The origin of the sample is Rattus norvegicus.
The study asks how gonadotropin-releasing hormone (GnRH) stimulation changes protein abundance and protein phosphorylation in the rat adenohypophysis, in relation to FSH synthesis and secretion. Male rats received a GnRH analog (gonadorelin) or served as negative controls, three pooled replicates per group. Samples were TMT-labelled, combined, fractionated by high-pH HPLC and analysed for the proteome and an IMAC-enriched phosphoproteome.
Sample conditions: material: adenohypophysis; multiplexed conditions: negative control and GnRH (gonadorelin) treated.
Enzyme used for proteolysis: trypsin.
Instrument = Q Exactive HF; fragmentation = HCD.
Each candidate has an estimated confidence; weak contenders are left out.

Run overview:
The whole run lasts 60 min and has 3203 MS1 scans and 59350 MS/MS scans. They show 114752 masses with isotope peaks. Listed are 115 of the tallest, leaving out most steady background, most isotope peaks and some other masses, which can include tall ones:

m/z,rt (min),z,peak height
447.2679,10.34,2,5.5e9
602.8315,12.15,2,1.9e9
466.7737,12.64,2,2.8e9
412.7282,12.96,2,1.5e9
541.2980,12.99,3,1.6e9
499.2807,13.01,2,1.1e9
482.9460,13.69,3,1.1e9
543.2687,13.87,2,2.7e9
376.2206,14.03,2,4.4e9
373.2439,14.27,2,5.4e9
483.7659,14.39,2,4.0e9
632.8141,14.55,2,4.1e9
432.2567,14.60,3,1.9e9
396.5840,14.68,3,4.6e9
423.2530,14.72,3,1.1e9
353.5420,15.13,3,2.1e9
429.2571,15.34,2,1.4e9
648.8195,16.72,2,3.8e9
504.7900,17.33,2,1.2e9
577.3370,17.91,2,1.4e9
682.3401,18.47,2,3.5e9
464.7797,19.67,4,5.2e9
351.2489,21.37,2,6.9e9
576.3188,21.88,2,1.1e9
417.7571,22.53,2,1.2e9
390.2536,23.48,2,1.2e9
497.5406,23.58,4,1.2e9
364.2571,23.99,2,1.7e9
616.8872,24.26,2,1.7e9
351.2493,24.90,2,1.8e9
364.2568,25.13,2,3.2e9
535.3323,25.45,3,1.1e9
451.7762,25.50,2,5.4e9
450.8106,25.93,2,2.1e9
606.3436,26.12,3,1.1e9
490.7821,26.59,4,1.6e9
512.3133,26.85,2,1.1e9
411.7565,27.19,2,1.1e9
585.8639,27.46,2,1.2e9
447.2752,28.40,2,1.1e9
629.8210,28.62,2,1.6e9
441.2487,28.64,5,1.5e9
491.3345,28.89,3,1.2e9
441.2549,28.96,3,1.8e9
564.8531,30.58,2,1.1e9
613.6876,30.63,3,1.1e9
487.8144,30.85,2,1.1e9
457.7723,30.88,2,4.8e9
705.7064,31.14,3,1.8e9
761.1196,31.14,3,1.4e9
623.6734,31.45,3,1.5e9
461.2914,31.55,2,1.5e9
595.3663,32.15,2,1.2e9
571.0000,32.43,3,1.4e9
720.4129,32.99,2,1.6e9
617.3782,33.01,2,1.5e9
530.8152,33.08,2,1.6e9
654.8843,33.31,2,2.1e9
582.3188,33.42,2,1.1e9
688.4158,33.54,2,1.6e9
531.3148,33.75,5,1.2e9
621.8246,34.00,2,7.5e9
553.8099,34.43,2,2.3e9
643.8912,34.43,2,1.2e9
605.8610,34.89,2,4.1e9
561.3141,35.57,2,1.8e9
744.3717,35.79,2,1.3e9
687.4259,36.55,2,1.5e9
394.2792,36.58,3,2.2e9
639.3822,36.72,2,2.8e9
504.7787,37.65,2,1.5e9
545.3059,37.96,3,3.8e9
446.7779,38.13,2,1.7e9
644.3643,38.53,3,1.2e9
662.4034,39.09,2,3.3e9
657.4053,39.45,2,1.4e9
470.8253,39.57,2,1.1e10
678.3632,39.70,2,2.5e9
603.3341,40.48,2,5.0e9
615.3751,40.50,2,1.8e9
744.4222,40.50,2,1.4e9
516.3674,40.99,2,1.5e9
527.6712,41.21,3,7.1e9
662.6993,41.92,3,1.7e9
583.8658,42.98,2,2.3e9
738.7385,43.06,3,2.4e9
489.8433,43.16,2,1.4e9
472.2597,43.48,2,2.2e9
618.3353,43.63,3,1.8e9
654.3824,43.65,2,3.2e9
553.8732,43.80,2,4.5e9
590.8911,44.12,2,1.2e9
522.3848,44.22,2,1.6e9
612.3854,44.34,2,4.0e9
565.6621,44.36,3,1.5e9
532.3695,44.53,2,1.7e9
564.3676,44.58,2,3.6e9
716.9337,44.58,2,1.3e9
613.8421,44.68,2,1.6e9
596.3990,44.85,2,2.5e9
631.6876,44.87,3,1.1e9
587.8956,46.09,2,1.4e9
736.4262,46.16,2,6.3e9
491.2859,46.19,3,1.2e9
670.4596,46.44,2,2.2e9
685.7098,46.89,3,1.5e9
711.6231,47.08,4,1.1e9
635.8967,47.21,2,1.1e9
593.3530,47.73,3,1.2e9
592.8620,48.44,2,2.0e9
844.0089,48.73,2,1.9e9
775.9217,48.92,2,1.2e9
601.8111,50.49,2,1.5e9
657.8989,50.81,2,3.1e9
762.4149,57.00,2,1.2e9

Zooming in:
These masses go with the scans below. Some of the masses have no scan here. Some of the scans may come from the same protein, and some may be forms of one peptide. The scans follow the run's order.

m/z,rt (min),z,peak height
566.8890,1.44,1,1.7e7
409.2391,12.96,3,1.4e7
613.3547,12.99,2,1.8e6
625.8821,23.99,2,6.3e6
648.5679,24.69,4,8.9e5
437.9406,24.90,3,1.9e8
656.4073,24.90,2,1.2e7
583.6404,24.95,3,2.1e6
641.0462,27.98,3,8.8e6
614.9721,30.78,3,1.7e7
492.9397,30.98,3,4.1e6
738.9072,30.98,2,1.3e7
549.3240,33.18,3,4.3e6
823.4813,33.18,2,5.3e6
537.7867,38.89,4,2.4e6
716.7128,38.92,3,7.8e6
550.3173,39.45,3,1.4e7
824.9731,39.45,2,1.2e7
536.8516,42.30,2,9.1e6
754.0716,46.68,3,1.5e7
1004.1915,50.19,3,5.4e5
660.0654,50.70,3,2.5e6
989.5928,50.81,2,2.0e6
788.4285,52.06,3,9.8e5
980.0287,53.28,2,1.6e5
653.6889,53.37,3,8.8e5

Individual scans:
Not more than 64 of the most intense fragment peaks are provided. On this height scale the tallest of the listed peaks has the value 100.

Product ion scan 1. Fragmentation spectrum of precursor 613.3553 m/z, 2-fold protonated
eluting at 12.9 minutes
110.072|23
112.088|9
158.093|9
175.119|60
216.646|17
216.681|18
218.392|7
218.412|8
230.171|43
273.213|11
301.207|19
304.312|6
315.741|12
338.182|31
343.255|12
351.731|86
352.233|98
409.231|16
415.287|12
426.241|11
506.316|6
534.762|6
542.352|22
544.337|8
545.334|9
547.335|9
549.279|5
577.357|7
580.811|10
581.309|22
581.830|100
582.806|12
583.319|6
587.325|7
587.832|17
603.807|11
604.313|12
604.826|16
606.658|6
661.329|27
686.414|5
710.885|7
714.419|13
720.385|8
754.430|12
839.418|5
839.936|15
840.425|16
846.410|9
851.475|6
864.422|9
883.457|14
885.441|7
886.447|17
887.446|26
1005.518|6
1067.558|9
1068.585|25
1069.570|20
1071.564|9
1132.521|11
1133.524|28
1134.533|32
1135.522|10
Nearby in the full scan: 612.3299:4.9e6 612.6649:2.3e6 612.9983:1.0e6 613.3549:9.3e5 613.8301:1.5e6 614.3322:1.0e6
Rank 1: [TMT6plex]-LYAHHLSR
Conf.: probable, 90%
Source protein: Dipeptidyl peptidase 3 (Dpp3, O55096)
Peak assignments:
110.07: imm H
112.09: imm R-NH3
158.09: y1-NH3
175.12: y1
230.17: cleaved tag
343.26: b1
426.24: b5^2+
506.32: b2
577.36: b3
714.42: b4
720.39: y6
851.48: b5
883.46: y7

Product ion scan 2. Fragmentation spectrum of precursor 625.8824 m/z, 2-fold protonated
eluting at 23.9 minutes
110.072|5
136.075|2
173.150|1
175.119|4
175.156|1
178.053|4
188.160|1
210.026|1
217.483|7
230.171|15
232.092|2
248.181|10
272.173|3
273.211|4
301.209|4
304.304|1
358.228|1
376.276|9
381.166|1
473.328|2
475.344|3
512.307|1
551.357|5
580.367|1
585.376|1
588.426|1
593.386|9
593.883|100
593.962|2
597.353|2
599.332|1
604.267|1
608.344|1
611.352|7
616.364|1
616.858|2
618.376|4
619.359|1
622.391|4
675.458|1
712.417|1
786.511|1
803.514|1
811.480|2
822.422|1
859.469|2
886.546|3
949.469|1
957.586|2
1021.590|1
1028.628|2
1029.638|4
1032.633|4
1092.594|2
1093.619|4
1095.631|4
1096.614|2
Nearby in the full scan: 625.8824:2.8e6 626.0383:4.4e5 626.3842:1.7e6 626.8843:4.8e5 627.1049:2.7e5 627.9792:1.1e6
Rank 1: [TMT6plex]-AM[Oxidation]QSLVK[TMT6plex]
Conf.: probable, 90%
Source protein: Charged multivesicular body protein 3 (Chmp3, Q8CGS4)
Peak assignments:
230.17: cleaved tag
273.21: a1
301.21: b1
376.28: y1
475.34: y2
588.43: y3
593.88: precursor-CH4SO^2+
599.33: b4-CH4SO
675.46: y4
712.42: b5-CH4SO
803.51: y5
811.48: b6-CH4SO

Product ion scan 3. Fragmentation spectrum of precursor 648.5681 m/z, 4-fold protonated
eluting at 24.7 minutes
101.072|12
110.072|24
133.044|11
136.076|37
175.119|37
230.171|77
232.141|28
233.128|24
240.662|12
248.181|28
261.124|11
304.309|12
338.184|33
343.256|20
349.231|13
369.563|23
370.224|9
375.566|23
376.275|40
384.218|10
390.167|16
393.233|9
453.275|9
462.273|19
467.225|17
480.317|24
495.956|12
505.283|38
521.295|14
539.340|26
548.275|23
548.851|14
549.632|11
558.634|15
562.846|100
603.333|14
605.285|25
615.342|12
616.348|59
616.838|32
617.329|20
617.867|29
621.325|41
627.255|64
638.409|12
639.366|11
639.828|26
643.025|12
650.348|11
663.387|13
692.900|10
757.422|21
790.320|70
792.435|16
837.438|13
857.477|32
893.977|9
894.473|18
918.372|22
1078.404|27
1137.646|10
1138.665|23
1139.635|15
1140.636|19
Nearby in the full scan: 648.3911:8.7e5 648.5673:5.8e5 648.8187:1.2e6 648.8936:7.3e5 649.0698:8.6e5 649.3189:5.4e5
Rank 1: [TMT6plex]-IHTGEK[TMT6plex]PYEC[Carbamidomethyl]QYC[Carbamidomethyl]EYR
Conf.: confident, 99%
Source protein: Zinc finger protein X-linked (Zfx, A0A096MJI1)
Peak assignments:
101.07: imm Q
110.07: imm H
133.04: imm C(cam)
136.08: imm Y
175.12: y1
230.17: cleaved tag
233.13: PY-CO internal
240.66: b2^2+
261.12: PY internal
338.18: y2
343.26: b1
375.57: b6^3+
384.22: b5^2+
390.17: PYE internal
462.27: b8^3+
467.23: y3
480.32: b2
505.28: b9^3+
558.63: b10^3+
562.85: b6^2+
627.26: y4
692.90: b8^2+
757.42: b9^2+
790.32: y5
837.44: b10^2+
918.37: y6
1078.40: y7

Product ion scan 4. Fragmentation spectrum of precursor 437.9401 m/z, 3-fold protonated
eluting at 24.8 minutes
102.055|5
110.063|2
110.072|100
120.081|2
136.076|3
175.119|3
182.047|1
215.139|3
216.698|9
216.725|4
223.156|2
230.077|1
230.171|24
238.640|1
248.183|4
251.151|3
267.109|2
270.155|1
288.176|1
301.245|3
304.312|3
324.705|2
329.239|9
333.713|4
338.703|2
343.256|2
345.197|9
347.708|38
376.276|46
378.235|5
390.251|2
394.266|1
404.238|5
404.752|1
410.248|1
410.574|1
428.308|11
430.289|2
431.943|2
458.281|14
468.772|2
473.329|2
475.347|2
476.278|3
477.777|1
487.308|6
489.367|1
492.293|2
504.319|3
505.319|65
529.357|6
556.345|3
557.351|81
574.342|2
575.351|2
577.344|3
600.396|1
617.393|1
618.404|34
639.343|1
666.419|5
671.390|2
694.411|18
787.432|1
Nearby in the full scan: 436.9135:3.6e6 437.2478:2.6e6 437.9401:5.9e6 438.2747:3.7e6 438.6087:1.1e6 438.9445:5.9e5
Rank 1: [TMT6plex]-VVEHLEK[TMT6plex]
Conf.: confident, 98%
Source protein: Dipeptidyl peptidase 3 (Dpp3, O55096)
Peak assignments:
102.06: imm E
110.07: imm H
223.16: HL-CO internal
230.17: cleaved tag
251.15: HL internal
267.11: EH internal
301.25: a1
329.24: b1
338.70: b4-H2O^2+
347.71: b4^2+
376.28: y1
378.24: y4^2+
428.31: b2
468.77: b6^2+
487.31: y2-H2O
492.29: y6^2+
505.32: y2
529.36: a3
557.35: b3
600.40: y3-H2O
618.40: y3
666.42: a4
694.41: b4

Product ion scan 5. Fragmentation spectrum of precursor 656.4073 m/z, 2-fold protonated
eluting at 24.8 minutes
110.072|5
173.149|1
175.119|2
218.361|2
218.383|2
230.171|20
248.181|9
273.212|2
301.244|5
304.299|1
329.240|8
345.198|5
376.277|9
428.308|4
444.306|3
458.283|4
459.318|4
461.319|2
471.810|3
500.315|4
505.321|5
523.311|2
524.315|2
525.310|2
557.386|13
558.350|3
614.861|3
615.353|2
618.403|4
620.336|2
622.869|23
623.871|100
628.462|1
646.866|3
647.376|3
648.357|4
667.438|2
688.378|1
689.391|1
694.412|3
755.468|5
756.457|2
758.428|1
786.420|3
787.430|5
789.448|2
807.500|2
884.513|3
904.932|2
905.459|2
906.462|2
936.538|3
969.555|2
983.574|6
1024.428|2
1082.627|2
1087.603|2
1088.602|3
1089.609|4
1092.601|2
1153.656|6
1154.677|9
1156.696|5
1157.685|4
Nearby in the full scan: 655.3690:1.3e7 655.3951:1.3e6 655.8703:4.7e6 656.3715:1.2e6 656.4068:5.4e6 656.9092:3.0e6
The same neutral mass as scan 4, in a different charge state and at about the same time. Shared peaks include that scan's b1, b2, b4, y1, y2 and y3.
Rank 1: [TMT6plex]-VVEHLEK[TMT6plex]
Conf.: confident, 99%
Source protein: Dipeptidyl peptidase 3 (Dpp3, O55096)
Peak assignments:
110.07: imm H
230.17: cleaved tag
301.24: a1
329.24: b1
376.28: y1
428.31: b2
505.32: y2
618.40: y3
694.41: b4
755.47: y4
807.50: b5
884.51: y5
936.54: b6
983.57: y6

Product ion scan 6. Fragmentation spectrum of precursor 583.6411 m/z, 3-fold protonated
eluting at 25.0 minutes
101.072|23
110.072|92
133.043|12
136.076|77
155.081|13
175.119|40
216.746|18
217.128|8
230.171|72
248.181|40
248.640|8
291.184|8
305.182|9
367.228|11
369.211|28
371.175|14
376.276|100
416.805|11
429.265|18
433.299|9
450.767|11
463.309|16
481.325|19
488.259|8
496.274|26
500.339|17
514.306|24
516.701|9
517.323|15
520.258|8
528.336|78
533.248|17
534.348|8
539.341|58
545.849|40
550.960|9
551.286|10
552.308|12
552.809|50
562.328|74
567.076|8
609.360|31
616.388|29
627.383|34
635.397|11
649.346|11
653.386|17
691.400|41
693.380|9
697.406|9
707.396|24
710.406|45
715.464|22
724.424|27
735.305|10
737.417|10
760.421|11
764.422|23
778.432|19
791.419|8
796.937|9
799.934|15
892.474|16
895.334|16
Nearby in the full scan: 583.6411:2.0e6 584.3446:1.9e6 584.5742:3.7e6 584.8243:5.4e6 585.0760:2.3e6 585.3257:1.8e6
Rank 1: [TMT6plex]-AAGVYSNM[Oxidation]GNYK[TMT6plex]
Conf.: confident, 99%
Source protein: Dipeptidyl peptidase 3 (Dpp3, O55096)
Peak assignments:
136.08: imm Y
230.17: cleaved tag
376.28: y1
429.27: b3
500.34: a4
528.34: b4
539.34: y2
653.39: y3
691.40: b5
693.38: y4-NH3
710.41: y4
760.42: b6-H2O
778.43: b6
892.47: b7

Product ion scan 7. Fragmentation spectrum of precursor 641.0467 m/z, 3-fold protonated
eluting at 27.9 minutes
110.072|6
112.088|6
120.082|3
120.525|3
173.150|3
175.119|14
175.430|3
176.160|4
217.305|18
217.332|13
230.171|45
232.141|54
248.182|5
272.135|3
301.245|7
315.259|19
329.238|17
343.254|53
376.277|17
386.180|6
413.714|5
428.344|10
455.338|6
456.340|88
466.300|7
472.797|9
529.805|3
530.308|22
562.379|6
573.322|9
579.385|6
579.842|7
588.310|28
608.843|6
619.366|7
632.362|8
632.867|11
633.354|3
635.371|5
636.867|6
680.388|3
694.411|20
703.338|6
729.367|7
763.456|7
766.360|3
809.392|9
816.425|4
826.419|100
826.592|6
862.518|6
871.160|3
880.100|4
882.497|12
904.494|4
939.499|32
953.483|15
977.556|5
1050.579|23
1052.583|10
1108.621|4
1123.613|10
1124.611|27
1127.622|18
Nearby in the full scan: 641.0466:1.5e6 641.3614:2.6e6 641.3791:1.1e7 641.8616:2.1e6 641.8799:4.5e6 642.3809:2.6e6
Rank 1: [TMT6plex]-K[TMT6plex]ELDDVNSSVK[TMT6plex]
Conf.: probable, 90%
Source protein: Golgin subfamily A member 4 (Golga4, Q5U4E6)
Peak assignments:
230.17: cleaved tag
376.28: y1
472.80: b4^2+
530.31: b5^2+
562.38: y3
579.84: b6^2+
635.37: precursor-NH3^3+
636.87: b7^2+
680.39: b8^2+
763.46: y5
862.52: y6
977.56: y7

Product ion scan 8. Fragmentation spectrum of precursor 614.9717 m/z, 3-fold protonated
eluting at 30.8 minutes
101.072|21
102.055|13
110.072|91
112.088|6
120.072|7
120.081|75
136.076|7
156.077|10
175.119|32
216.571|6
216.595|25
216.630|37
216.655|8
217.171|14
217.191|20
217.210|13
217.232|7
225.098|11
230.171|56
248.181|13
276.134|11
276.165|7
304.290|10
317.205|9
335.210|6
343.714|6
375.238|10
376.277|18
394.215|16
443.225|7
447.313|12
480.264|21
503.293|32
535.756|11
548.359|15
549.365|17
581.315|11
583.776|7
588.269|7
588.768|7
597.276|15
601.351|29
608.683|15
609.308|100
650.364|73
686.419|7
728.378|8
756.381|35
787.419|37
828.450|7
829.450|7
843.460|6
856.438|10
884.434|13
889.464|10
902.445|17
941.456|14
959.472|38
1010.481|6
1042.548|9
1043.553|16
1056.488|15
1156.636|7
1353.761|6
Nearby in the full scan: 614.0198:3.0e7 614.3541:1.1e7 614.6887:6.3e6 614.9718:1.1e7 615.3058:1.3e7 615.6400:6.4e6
Rank 1: [TMT6plex]-SYEFQGN[Deamidated]HFQVTR
Conf.: confident, 99%
Source protein: Dipeptidyl peptidase 3 (Dpp3, O55096)
Peak assignments:
101.07: imm Q
102.06: imm E
110.07: imm H
112.09: imm R-NH3
120.08: imm F
136.08: imm Y
175.12: y1
230.17: cleaved tag
276.13: FQ internal
276.17: y2
317.21: b1
375.24: y3
394.22: y6^2+
480.26: b2
503.29: y4
535.76: y9-NH3^2+
581.32: a3
588.27: b8-H2O^2+
588.77: b8-NH3^2+
597.28: b8^2+
609.31: b3
650.36: y5
728.38: a4
756.38: b4
787.42: y6
856.44: a5
884.43: b5
902.45: y7
941.46: b6
959.47: y8
1056.49: b7

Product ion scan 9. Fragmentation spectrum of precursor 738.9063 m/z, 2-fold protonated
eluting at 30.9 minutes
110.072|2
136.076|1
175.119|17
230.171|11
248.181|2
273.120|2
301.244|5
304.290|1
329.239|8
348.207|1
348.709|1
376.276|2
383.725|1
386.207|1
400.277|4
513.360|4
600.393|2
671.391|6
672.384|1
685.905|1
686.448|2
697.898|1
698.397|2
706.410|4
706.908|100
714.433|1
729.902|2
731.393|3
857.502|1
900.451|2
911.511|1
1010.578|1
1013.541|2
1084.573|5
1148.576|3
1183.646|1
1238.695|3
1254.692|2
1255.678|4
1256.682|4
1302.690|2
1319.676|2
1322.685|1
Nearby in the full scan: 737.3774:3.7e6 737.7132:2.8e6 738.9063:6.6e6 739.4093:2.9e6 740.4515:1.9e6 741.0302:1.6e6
Rank 1: [TMT6plex]-VALSNM[Oxidation]NVIDR
Conf.: confident, 99%
Source protein: Aminopeptidase (Npepps, F1M9V7)
Peak assignments:
175.12: y1
230.17: cleaved tag
273.12: y2-NH3
301.24: a1
329.24: b1
386.21: y3-NH3
400.28: b2
513.36: b3
600.39: b4
706.91: precursor-CH4SO^2+
714.43: b5
729.90: precursor-H2O^2+
900.45: y8-CH4SO
911.51: b7-CH4SO
1010.58: b8-CH4SO
1013.54: y9-CH4SO
1084.57: y10-CH4SO
1148.58: y10
1238.70: b10-CH4SO
1302.69: b10

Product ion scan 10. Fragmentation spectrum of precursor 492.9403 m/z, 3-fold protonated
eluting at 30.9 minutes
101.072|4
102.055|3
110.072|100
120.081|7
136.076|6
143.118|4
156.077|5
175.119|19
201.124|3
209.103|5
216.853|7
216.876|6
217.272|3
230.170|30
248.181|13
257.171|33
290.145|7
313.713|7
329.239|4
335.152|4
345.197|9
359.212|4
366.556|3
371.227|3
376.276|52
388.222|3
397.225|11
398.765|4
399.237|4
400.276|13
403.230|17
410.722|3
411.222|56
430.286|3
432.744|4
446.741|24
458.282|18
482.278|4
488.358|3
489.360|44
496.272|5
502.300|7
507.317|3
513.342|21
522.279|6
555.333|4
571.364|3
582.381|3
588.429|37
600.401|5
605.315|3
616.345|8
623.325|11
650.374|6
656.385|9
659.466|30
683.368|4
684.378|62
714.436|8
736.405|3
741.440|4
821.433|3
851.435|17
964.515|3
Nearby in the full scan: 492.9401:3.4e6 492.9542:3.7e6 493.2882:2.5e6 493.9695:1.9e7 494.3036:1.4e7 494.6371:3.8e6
The same neutral mass as scan 9, in a different charge state and at about the same time. The peaks in common include that scan's b1, b2, b5 and y1.
Rank 1: [TMT6plex]-VALSNM[Oxidation]NVIDR
Conf.: probable, 90%
Source protein: Aminopeptidase (Npepps, F1M9V7)
Peak assignments:
175.12: y1
230.17: cleaved tag
290.15: y2
329.24: b1
400.28: b2
403.23: y3
502.30: y4
582.38: b4-H2O
616.35: y5
714.44: b5

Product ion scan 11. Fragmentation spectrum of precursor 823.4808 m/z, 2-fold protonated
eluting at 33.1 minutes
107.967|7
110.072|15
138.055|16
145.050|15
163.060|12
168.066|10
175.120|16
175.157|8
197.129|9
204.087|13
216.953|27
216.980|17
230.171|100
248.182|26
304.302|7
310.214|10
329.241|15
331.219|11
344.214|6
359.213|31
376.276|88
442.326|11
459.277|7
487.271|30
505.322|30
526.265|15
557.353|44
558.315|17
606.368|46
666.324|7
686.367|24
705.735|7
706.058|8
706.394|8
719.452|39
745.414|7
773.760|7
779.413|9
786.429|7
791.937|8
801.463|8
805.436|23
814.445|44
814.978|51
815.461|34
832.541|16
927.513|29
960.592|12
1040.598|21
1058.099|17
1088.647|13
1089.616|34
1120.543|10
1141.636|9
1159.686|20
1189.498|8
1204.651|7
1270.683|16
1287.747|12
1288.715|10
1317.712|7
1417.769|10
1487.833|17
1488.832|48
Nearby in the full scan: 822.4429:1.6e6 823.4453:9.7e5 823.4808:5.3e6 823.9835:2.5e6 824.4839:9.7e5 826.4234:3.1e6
Rank 1: [TMT6plex]-EQAQQILTEK[TMT6plex]
Conf.: confident, 99%
Source protein: Golgin subfamily A member 4 (Golga4, Q5U4E6)
Peak assignments:
230.17: cleaved tag
331.22: a1
359.21: b1
376.28: y1
459.28: a2
487.27: b2
505.32: y2
558.32: b3
606.37: y3
686.37: b4
719.45: y4
814.98: precursor-NH3^2+
832.54: y5
927.51: b6
960.59: y6
1040.60: b7
1088.65: y7
1141.64: b8
1159.69: y8
1270.68: b9
1287.75: y9

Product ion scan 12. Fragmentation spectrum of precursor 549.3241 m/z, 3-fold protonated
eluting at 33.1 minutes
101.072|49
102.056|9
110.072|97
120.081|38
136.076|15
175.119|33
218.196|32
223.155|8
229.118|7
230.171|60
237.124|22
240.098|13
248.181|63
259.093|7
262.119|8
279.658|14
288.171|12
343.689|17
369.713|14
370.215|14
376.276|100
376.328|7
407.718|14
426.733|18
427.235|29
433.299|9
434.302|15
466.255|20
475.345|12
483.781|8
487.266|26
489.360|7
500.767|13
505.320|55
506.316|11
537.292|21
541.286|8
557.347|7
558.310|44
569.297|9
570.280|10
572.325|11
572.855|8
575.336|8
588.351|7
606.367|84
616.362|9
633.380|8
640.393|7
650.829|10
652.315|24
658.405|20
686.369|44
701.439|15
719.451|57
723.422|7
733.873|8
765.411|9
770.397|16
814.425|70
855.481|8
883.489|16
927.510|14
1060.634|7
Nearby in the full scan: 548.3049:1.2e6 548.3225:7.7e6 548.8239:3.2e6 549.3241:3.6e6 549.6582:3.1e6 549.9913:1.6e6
Same neutral mass as scan 11, at another charge and at about the same time. Recurring here: that scan's b3, b4, b6, y1, y2, y3 and y4.
Rank 1: [TMT6plex]-EQAQQILTEK[TMT6plex]
Conf.: confident, 99%
Source protein: Golgin subfamily A member 4 (Golga4, Q5U4E6)
Peak assignments:
101.07: imm Q
102.06: imm E
230.17: cleaved tag
376.28: y1
505.32: y2
541.29: b3-NH3
558.31: b3
588.35: y3-H2O
606.37: y3
686.37: b4
701.44: y4-H2O
719.45: y4
814.43: b5
927.51: b6

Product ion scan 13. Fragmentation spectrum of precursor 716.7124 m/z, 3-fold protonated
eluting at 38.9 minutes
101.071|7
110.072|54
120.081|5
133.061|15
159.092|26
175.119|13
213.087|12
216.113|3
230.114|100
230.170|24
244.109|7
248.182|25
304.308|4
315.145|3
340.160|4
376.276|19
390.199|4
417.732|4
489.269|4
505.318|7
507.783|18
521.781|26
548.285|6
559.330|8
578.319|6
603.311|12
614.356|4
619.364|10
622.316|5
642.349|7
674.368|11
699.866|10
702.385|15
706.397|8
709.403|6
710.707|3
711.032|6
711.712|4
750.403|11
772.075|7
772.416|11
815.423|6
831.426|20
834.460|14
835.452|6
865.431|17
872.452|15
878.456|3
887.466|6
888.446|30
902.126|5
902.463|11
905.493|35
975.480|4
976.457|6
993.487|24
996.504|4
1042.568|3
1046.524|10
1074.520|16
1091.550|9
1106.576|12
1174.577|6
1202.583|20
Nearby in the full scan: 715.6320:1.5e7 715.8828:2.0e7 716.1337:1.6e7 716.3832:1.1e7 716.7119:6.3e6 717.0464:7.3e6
Rank 1: [TMT6plex]-ESLFQAHIQDMNEK[TMT6plex]
Conf.: confident, 99%
Source protein: Golgin subfamily A member 4 (Golga4, Q5U4E6)
Peak assignments:
101.07: imm Q
110.07: imm H
120.08: imm F
230.17: cleaved tag
376.28: y1
505.32: y2
521.78: b7^2+
559.33: b3
578.32: b8^2+
619.36: y3
622.32: y8^2+
642.35: b9^2+
699.87: b10^2+
706.40: b4
710.71: precursor-H2O^3+
711.03: precursor-NH3^3+
750.40: y4
834.46: b5
865.43: y5
905.49: b6
975.48: y6-H2O
976.46: y6-NH3
993.49: y6
1106.58: y7

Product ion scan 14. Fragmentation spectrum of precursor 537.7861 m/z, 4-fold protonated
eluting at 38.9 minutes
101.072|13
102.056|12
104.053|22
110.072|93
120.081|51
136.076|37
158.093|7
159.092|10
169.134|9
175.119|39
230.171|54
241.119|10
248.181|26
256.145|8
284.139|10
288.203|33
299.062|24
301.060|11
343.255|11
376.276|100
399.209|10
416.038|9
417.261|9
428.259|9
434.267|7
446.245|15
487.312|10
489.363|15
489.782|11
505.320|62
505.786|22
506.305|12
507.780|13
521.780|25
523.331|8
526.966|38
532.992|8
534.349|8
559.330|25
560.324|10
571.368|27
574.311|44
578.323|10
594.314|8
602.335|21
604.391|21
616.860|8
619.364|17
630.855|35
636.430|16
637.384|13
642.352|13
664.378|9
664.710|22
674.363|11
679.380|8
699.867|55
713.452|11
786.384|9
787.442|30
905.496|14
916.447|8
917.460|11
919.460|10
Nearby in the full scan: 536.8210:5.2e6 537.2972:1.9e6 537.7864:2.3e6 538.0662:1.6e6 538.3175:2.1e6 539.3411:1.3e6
The same neutral mass as scan 13, at another charge and at about the same time. Shared peaks include scan 13's b6, b7^2+, b8^2+, b9^2+, b10^2+, y1, y2 and y3.
Rank 1: [TMT6plex]-ESLFQAHIQDMNEK[TMT6plex]
Conf.: confident, 99%
Source protein: Golgin subfamily A member 4 (Golga4, Q5U4E6)
Peak assignments:
101.07: imm Q
102.06: imm E
104.05: imm M
110.07: imm H
120.08: imm F
230.17: cleaved tag
376.28: y1
446.25: b2
487.31: y2-H2O
505.32: y2
521.78: b7^2+
559.33: b3
578.32: b8^2+
602.34: y3-NH3
619.36: y3
642.35: b9^2+
699.87: b10^2+
905.50: b6

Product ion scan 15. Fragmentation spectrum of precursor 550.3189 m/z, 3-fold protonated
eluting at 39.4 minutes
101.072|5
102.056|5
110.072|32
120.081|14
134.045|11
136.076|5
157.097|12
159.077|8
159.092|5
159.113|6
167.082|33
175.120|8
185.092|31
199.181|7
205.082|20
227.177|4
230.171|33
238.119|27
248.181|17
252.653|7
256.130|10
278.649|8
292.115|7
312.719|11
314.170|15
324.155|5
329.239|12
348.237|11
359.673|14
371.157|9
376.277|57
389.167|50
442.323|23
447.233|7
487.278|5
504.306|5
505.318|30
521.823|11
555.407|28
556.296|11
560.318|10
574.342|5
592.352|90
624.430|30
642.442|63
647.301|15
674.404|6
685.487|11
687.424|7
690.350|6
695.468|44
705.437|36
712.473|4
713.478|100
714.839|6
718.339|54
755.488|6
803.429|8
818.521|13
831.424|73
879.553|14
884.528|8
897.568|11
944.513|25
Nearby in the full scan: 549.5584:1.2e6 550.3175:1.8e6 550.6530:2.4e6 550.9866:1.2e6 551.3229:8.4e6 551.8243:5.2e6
Rank 1: [TMT6plex]-EQC[Carbamidomethyl]ALLLSEK[TMT6plex]
Conf.: confident, 99%
Source protein: Golgin subfamily A member 4 (Golga4, Q5U4E6)
Peak assignments:
101.07: imm Q
102.06: imm E
230.17: cleaved tag
376.28: y1
487.28: b2
505.32: y2
574.34: y3-H2O
592.35: y3
647.30: b3
687.42: y4-H2O
690.35: a4
705.44: y4
718.34: b4
803.43: a5
818.52: y5
831.42: b5
944.51: b6

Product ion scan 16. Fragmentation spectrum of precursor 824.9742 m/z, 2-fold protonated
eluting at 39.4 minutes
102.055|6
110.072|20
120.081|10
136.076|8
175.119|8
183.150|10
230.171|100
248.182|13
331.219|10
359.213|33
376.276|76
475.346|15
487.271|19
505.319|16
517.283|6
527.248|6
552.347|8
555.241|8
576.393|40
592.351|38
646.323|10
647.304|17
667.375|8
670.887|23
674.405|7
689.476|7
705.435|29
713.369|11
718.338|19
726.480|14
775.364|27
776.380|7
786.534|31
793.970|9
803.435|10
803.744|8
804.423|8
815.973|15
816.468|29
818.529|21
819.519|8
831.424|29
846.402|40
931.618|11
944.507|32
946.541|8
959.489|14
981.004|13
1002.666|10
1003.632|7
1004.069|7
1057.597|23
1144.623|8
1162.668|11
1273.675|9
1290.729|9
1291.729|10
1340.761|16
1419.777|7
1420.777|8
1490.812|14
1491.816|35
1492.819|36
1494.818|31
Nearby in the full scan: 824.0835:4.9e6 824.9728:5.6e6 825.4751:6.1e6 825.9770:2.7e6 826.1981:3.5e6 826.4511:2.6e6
Same neutral mass as scan 15, in a different charge state and at about the same time. The peaks in common include scan 15's b3, b4, b5, b6, y1, y2, y3 and y4.
Rank 1: [TMT6plex]-EQC[Carbamidomethyl]ALLLSEK[TMT6plex]
Conf.: confident, 99%
Source protein: Golgin subfamily A member 4 (Golga4, Q5U4E6)
Peak assignments:
102.06: imm E
230.17: cleaved tag
331.22: a1
359.21: b1
376.28: y1
487.27: b2
505.32: y2
592.35: y3
647.30: b3
705.44: y4
718.34: b4
815.97: precursor-H2O^2+
816.47: precursor-H2O^2+ isotope
831.42: b5
944.51: b6
1057.60: b7
1144.62: b8
1162.67: y8
1273.68: b9
1290.73: y9
1291.73: y9 isotope

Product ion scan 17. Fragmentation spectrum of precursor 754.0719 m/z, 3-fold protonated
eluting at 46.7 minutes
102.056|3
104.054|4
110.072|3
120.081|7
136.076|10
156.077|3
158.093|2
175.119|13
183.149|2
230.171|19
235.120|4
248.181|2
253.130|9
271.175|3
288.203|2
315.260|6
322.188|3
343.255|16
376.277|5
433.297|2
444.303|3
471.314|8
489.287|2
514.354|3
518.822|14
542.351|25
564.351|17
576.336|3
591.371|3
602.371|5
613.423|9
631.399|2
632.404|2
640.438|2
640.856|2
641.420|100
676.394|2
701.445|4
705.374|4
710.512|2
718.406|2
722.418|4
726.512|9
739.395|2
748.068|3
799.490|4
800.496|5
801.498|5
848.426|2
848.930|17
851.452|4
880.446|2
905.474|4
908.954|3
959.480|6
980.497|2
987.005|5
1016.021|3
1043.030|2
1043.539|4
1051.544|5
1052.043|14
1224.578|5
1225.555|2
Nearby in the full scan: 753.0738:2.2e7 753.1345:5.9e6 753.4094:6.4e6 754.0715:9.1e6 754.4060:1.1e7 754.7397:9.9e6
Rank 1: [TMT6plex]-LTFMEEEDK[TMT6plex]DLYIR
Conf.: confident, 99%
Source protein: Dipeptidyl peptidase 3 (Dpp3, O55096)
Peak assignments:
102.06: imm E
104.05: imm M
120.08: imm F
136.08: imm Y
158.09: y1-NH3
175.12: y1
230.17: cleaved tag
271.18: y2-NH3
288.20: y2
315.26: a1
343.26: b1
444.30: b2
518.82: y6^2+
564.35: y4
576.34: y7^2+
591.37: b3
640.86: y8^2+
705.37: y9^2+
722.42: b4
748.07: precursor-H2O^3+
848.93: b10^2+
851.45: b5
905.47: b11^2+
908.95: y12^2+
959.48: y13^2+
980.50: b6
987.01: b12^2+
1043.54: b13^2+
1224.58: b8

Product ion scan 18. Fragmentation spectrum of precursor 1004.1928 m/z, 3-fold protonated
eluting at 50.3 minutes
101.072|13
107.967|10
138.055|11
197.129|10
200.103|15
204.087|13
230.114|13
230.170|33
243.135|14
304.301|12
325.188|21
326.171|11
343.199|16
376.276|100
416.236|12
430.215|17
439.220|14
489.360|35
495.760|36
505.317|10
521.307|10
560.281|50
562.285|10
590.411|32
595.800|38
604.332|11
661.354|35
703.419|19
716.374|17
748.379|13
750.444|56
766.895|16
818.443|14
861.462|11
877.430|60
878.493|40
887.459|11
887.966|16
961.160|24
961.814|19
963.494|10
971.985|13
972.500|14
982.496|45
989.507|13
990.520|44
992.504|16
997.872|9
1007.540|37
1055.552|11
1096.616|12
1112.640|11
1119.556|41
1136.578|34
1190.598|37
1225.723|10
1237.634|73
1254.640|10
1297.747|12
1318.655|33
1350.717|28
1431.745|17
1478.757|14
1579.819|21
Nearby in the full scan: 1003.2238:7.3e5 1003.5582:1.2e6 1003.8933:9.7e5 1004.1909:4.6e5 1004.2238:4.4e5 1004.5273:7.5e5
Rank 1: [TMT6plex]-M[Oxidation]GQVSELEAQLTQLTEEQC[Carbamidomethyl]TLK[TMT6plex]
Conf.: confident, 99%
Source protein: Golgin subfamily A member 4 (Golga4, Q5U4E6)
Peak assignments:
101.07: imm Q
200.10: AQ internal
230.11: TQ internal
230.17: cleaved tag
243.14: EL internal
325.19: QLT-H2O internal
343.20: QLT internal
376.28: y1
489.36: y2
495.76: y6-NH3^2+
560.28: y7-NH3^2+
562.29: b3
590.41: y3
661.35: b4
748.38: b5
750.44: y4
861.46: y5-NH3
877.43: b6
878.49: y5
972.50: b7-H2O
990.52: b7
1007.54: y6
1055.55: b8-CH4SO
1119.56: b8
1136.58: y7
1190.60: b9
1237.63: y8
1318.66: b10
1350.72: y9
1431.75: b11
1478.76: y10
1579.82: y11

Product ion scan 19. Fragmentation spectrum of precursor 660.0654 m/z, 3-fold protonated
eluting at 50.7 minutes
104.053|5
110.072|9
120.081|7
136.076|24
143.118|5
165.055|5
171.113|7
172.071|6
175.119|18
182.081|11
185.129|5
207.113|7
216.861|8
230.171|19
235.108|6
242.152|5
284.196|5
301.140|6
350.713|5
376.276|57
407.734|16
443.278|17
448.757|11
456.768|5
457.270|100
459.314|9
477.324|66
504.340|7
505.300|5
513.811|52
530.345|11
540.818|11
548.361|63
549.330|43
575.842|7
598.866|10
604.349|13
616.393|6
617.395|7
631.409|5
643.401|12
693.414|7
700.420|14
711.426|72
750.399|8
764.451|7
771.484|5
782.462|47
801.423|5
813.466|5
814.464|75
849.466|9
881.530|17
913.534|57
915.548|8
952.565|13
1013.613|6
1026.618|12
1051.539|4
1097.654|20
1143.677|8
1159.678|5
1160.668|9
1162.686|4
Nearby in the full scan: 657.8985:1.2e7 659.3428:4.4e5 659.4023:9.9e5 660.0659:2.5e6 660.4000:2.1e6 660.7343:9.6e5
Rank 1: [TMT6plex]-NVSLGNVLAVAYATK[TMT6plex]
Conf.: confident, 99%
Source protein: Dipeptidyl peptidase 3 (Dpp3, O55096)
Peak assignments:
136.08: imm Y
143.12: LG-CO internal
171.11: LG internal
172.07: GN internal
185.13: LA internal
207.11: AY-CO internal
230.17: cleaved tag
235.11: AY internal
242.15: AVA internal
284.20: VLA internal
376.28: y1
443.28: b2
459.31: y2-H2O
477.32: y2
548.36: y3
643.40: b4
693.41: y4-H2O
700.42: b5
711.43: y4
764.45: y5-H2O
782.46: y5
814.46: b6
881.53: y6
913.53: b7
952.57: y7
1026.62: b8
1097.65: b9

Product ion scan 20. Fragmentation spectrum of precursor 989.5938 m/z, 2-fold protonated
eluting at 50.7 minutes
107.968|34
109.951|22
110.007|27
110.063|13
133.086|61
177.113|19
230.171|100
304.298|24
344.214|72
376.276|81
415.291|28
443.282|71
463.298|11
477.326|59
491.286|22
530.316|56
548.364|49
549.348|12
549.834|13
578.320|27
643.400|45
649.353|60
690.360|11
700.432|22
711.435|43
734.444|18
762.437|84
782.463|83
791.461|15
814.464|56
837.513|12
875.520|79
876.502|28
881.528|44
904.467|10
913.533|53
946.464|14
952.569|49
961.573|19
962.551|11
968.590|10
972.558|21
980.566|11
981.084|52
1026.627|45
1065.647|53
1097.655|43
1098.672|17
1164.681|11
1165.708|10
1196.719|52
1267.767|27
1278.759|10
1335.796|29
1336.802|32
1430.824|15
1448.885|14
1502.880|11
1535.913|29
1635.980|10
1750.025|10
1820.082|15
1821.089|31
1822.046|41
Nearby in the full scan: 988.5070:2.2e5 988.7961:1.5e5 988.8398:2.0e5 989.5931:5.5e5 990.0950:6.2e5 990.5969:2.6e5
The same neutral mass as scan 19, in a different charge state and at about the same time. The peaks in common include scan 19's b9, y1, y2, y3, y4, y5, y6 and y7.
Rank 1: [TMT6plex]-NVSLGNVLAVAYATK[TMT6plex]
Conf.: confident, 99%
Source protein: Dipeptidyl peptidase 3 (Dpp3, O55096)
Peak assignments:
230.17: cleaved tag
344.21: b1
376.28: y1
415.29: a2
443.28: b2
477.33: y2
530.32: b3
548.36: y3
643.40: b4
700.43: b5
711.44: y4
782.46: y5
814.46: b6
881.53: y6
913.53: b7
952.57: y7
981.08: precursor-NH3^2+
1026.63: b8
1065.65: y8
1097.66: b9
1196.72: b10
1267.77: b11
1278.76: y10
1335.80: y11
1336.80: y11 isotope
1430.82: b12
1448.89: y12
1535.91: y13

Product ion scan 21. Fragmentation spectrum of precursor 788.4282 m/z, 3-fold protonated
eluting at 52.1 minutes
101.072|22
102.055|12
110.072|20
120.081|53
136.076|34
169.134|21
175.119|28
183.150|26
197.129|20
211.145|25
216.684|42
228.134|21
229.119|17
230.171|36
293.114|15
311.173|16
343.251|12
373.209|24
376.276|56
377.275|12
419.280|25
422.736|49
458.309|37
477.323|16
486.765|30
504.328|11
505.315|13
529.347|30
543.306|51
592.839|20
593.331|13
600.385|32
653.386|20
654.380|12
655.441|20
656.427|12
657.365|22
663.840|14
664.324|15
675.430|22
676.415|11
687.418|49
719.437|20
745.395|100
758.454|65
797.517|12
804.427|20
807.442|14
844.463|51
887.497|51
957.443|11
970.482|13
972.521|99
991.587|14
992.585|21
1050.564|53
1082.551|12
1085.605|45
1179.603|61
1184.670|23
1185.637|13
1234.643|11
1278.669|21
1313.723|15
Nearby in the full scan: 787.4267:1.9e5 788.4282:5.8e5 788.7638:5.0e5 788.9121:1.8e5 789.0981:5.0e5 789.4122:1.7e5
Rank 1: [TMT6plex]-LEGSEVQLVEYEASAAGLIR
Conf.: confident, 99%
Source protein: Dipeptidyl peptidase 3 (Dpp3, O55096)
Peak assignments:
101.07: imm Q
102.06: imm E
136.08: imm Y
175.12: y1
228.13: VQ internal
229.12: EV internal
230.17: cleaved tag
293.11: EY internal
343.25: b1
458.31: y4
529.35: y5
600.39: y6
687.42: y7
745.40: b5
758.45: y8
844.46: b6
887.50: y9
972.52: b7
1050.56: y10
1085.61: b8
1179.60: y11
1184.67: b9
1278.67: y12
1313.72: b10

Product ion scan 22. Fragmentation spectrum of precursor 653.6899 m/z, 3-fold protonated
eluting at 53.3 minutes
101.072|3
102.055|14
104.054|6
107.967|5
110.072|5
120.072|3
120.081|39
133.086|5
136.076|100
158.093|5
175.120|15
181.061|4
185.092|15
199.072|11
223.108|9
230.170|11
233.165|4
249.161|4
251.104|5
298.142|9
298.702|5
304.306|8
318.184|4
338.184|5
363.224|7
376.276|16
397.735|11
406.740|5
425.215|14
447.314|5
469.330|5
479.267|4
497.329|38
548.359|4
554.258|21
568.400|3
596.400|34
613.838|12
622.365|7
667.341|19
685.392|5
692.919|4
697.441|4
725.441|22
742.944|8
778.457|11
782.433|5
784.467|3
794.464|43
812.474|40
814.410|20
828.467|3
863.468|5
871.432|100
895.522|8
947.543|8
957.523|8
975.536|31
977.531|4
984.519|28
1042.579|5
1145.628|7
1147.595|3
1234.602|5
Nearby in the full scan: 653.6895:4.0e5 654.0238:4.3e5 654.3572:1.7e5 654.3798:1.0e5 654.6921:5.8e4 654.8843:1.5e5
Rank 1: [TMT6plex]-GPIVESYIGFIESYR
Conf.: confident, 99%
Source protein: Dipeptidyl peptidase 3 (Dpp3, O55096)
Peak assignments:
102.06: imm E
120.08: imm F
136.08: imm Y
158.09: y1-NH3
175.12: y1
223.11: SY-CO internal
230.17: cleaved tag
251.10: SY internal
318.18: IGF internal
338.18: y2
425.22: y3
469.33: a3
497.33: b3
554.26: y4
568.40: a4
596.40: b4
667.34: y5
697.44: a5
725.44: b5
794.46: b6-H2O
812.47: b6
814.41: y6
871.43: y7
947.54: a7
957.52: b7-H2O
975.54: b7
984.52: y8
1234.60: y10

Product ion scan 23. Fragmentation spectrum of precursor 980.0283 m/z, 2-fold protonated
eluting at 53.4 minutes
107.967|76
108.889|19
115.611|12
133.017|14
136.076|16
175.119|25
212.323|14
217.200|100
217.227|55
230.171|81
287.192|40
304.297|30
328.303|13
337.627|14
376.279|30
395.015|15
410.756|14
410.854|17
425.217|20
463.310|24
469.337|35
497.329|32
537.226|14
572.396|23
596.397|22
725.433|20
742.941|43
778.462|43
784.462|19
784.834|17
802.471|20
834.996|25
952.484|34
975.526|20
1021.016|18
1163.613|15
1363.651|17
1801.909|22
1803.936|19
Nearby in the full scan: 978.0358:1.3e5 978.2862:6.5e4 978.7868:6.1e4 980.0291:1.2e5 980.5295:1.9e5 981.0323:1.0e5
The same neutral mass as scan 22, at another charge and at about the same time. The peaks in common include scan 22's b3, b4, b5, b7, y1 and y3.
Rank 1: [TMT6plex]-GPIVESYIGFIESYR
Conf.: confident, 99%
Source protein: Dipeptidyl peptidase 3 (Dpp3, O55096)
Peak assignments:
136.08: imm Y
175.12: y1
230.17: cleaved tag
287.19: b1
425.22: y3
469.34: a3
497.33: b3
537.23: y4-NH3
596.40: b4
725.43: b5
975.53: b7
1363.65: y11

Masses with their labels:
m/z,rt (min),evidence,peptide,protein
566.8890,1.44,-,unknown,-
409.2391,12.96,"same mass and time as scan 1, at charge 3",[TMT6plex]-LYAHHLSR,Dpp3
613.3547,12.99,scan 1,[TMT6plex]-LYAHHLSR,Dpp3
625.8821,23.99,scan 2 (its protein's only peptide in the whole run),[TMT6plex]-AM[Oxidation]QSLVK[TMT6plex],Chmp3 (rests on one peptide)
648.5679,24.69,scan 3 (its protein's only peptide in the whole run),[TMT6plex]-IHTGEK[TMT6plex]PYEC[Carbamidomethyl]QYC[Carbamidomethyl]EYR,Zfx (rests on one peptide)
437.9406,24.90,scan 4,[TMT6plex]-VVEHLEK[TMT6plex],Dpp3
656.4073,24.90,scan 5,[TMT6plex]-VVEHLEK[TMT6plex],Dpp3
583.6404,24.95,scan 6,[TMT6plex]-AAGVYSNM[Oxidation]GNYK[TMT6plex],Dpp3
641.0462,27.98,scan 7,[TMT6plex]-K[TMT6plex]ELDDVNSSVK[TMT6plex],Golga4
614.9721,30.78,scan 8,[TMT6plex]-SYEFQGN[Deamidated]HFQVTR,Dpp3
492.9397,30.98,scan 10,[TMT6plex]-VALSNM[Oxidation]NVIDR,Npepps
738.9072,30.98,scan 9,[TMT6plex]-VALSNM[Oxidation]NVIDR,Npepps
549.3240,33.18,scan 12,[TMT6plex]-EQAQQILTEK[TMT6plex],Golga4
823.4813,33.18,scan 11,[TMT6plex]-EQAQQILTEK[TMT6plex],Golga4
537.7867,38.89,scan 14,[TMT6plex]-ESLFQAHIQDMNEK[TMT6plex],Golga4
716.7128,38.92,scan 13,[TMT6plex]-ESLFQAHIQDMNEK[TMT6plex],Golga4
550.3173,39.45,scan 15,[TMT6plex]-EQC[Carbamidomethyl]ALLLSEK[TMT6plex],Golga4
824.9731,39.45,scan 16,[TMT6plex]-EQC[Carbamidomethyl]ALLLSEK[TMT6plex],Golga4
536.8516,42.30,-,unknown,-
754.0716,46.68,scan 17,[TMT6plex]-LTFMEEEDK[TMT6plex]DLYIR,Dpp3
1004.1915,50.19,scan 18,[TMT6plex]-M[Oxidation]GQVSELEAQLTQLTEEQC[Carbamidomethyl]TLK[TMT6plex],Golga4
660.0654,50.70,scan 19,[TMT6plex]-NVSLGNVLAVAYATK[TMT6plex],Dpp3
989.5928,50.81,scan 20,[TMT6plex]-NVSLGNVLAVAYATK[TMT6plex],Dpp3
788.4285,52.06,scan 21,[TMT6plex]-LEGSEVQLVEYEASAAGLIR,Dpp3
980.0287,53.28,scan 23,[TMT6plex]-GPIVESYIGFIESYR,Dpp3
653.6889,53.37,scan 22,[TMT6plex]-GPIVESYIGFIESYR,Dpp3

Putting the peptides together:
- Scans 1, 4, 5, 6, 8, 17, 19, 20, 21, 22 and 23: 8 peptides of Dipeptidyl peptidase 3 (Dpp3, O55096). These scans cover residues 32-39, 96-107, 236-248, 258-264, 305-319, 406-420, 424-437 and 679-698 of its 738 residues.
- Scans 7, 11, 12, 13, 14, 15, 16 and 18: 5 peptides of Golgin subfamily A member 4 (Golga4, Q5U4E6). These scans cover residues 354-363, 707-720, 942-951, 1309-1330 and 1640-1650 of its 2259 residues.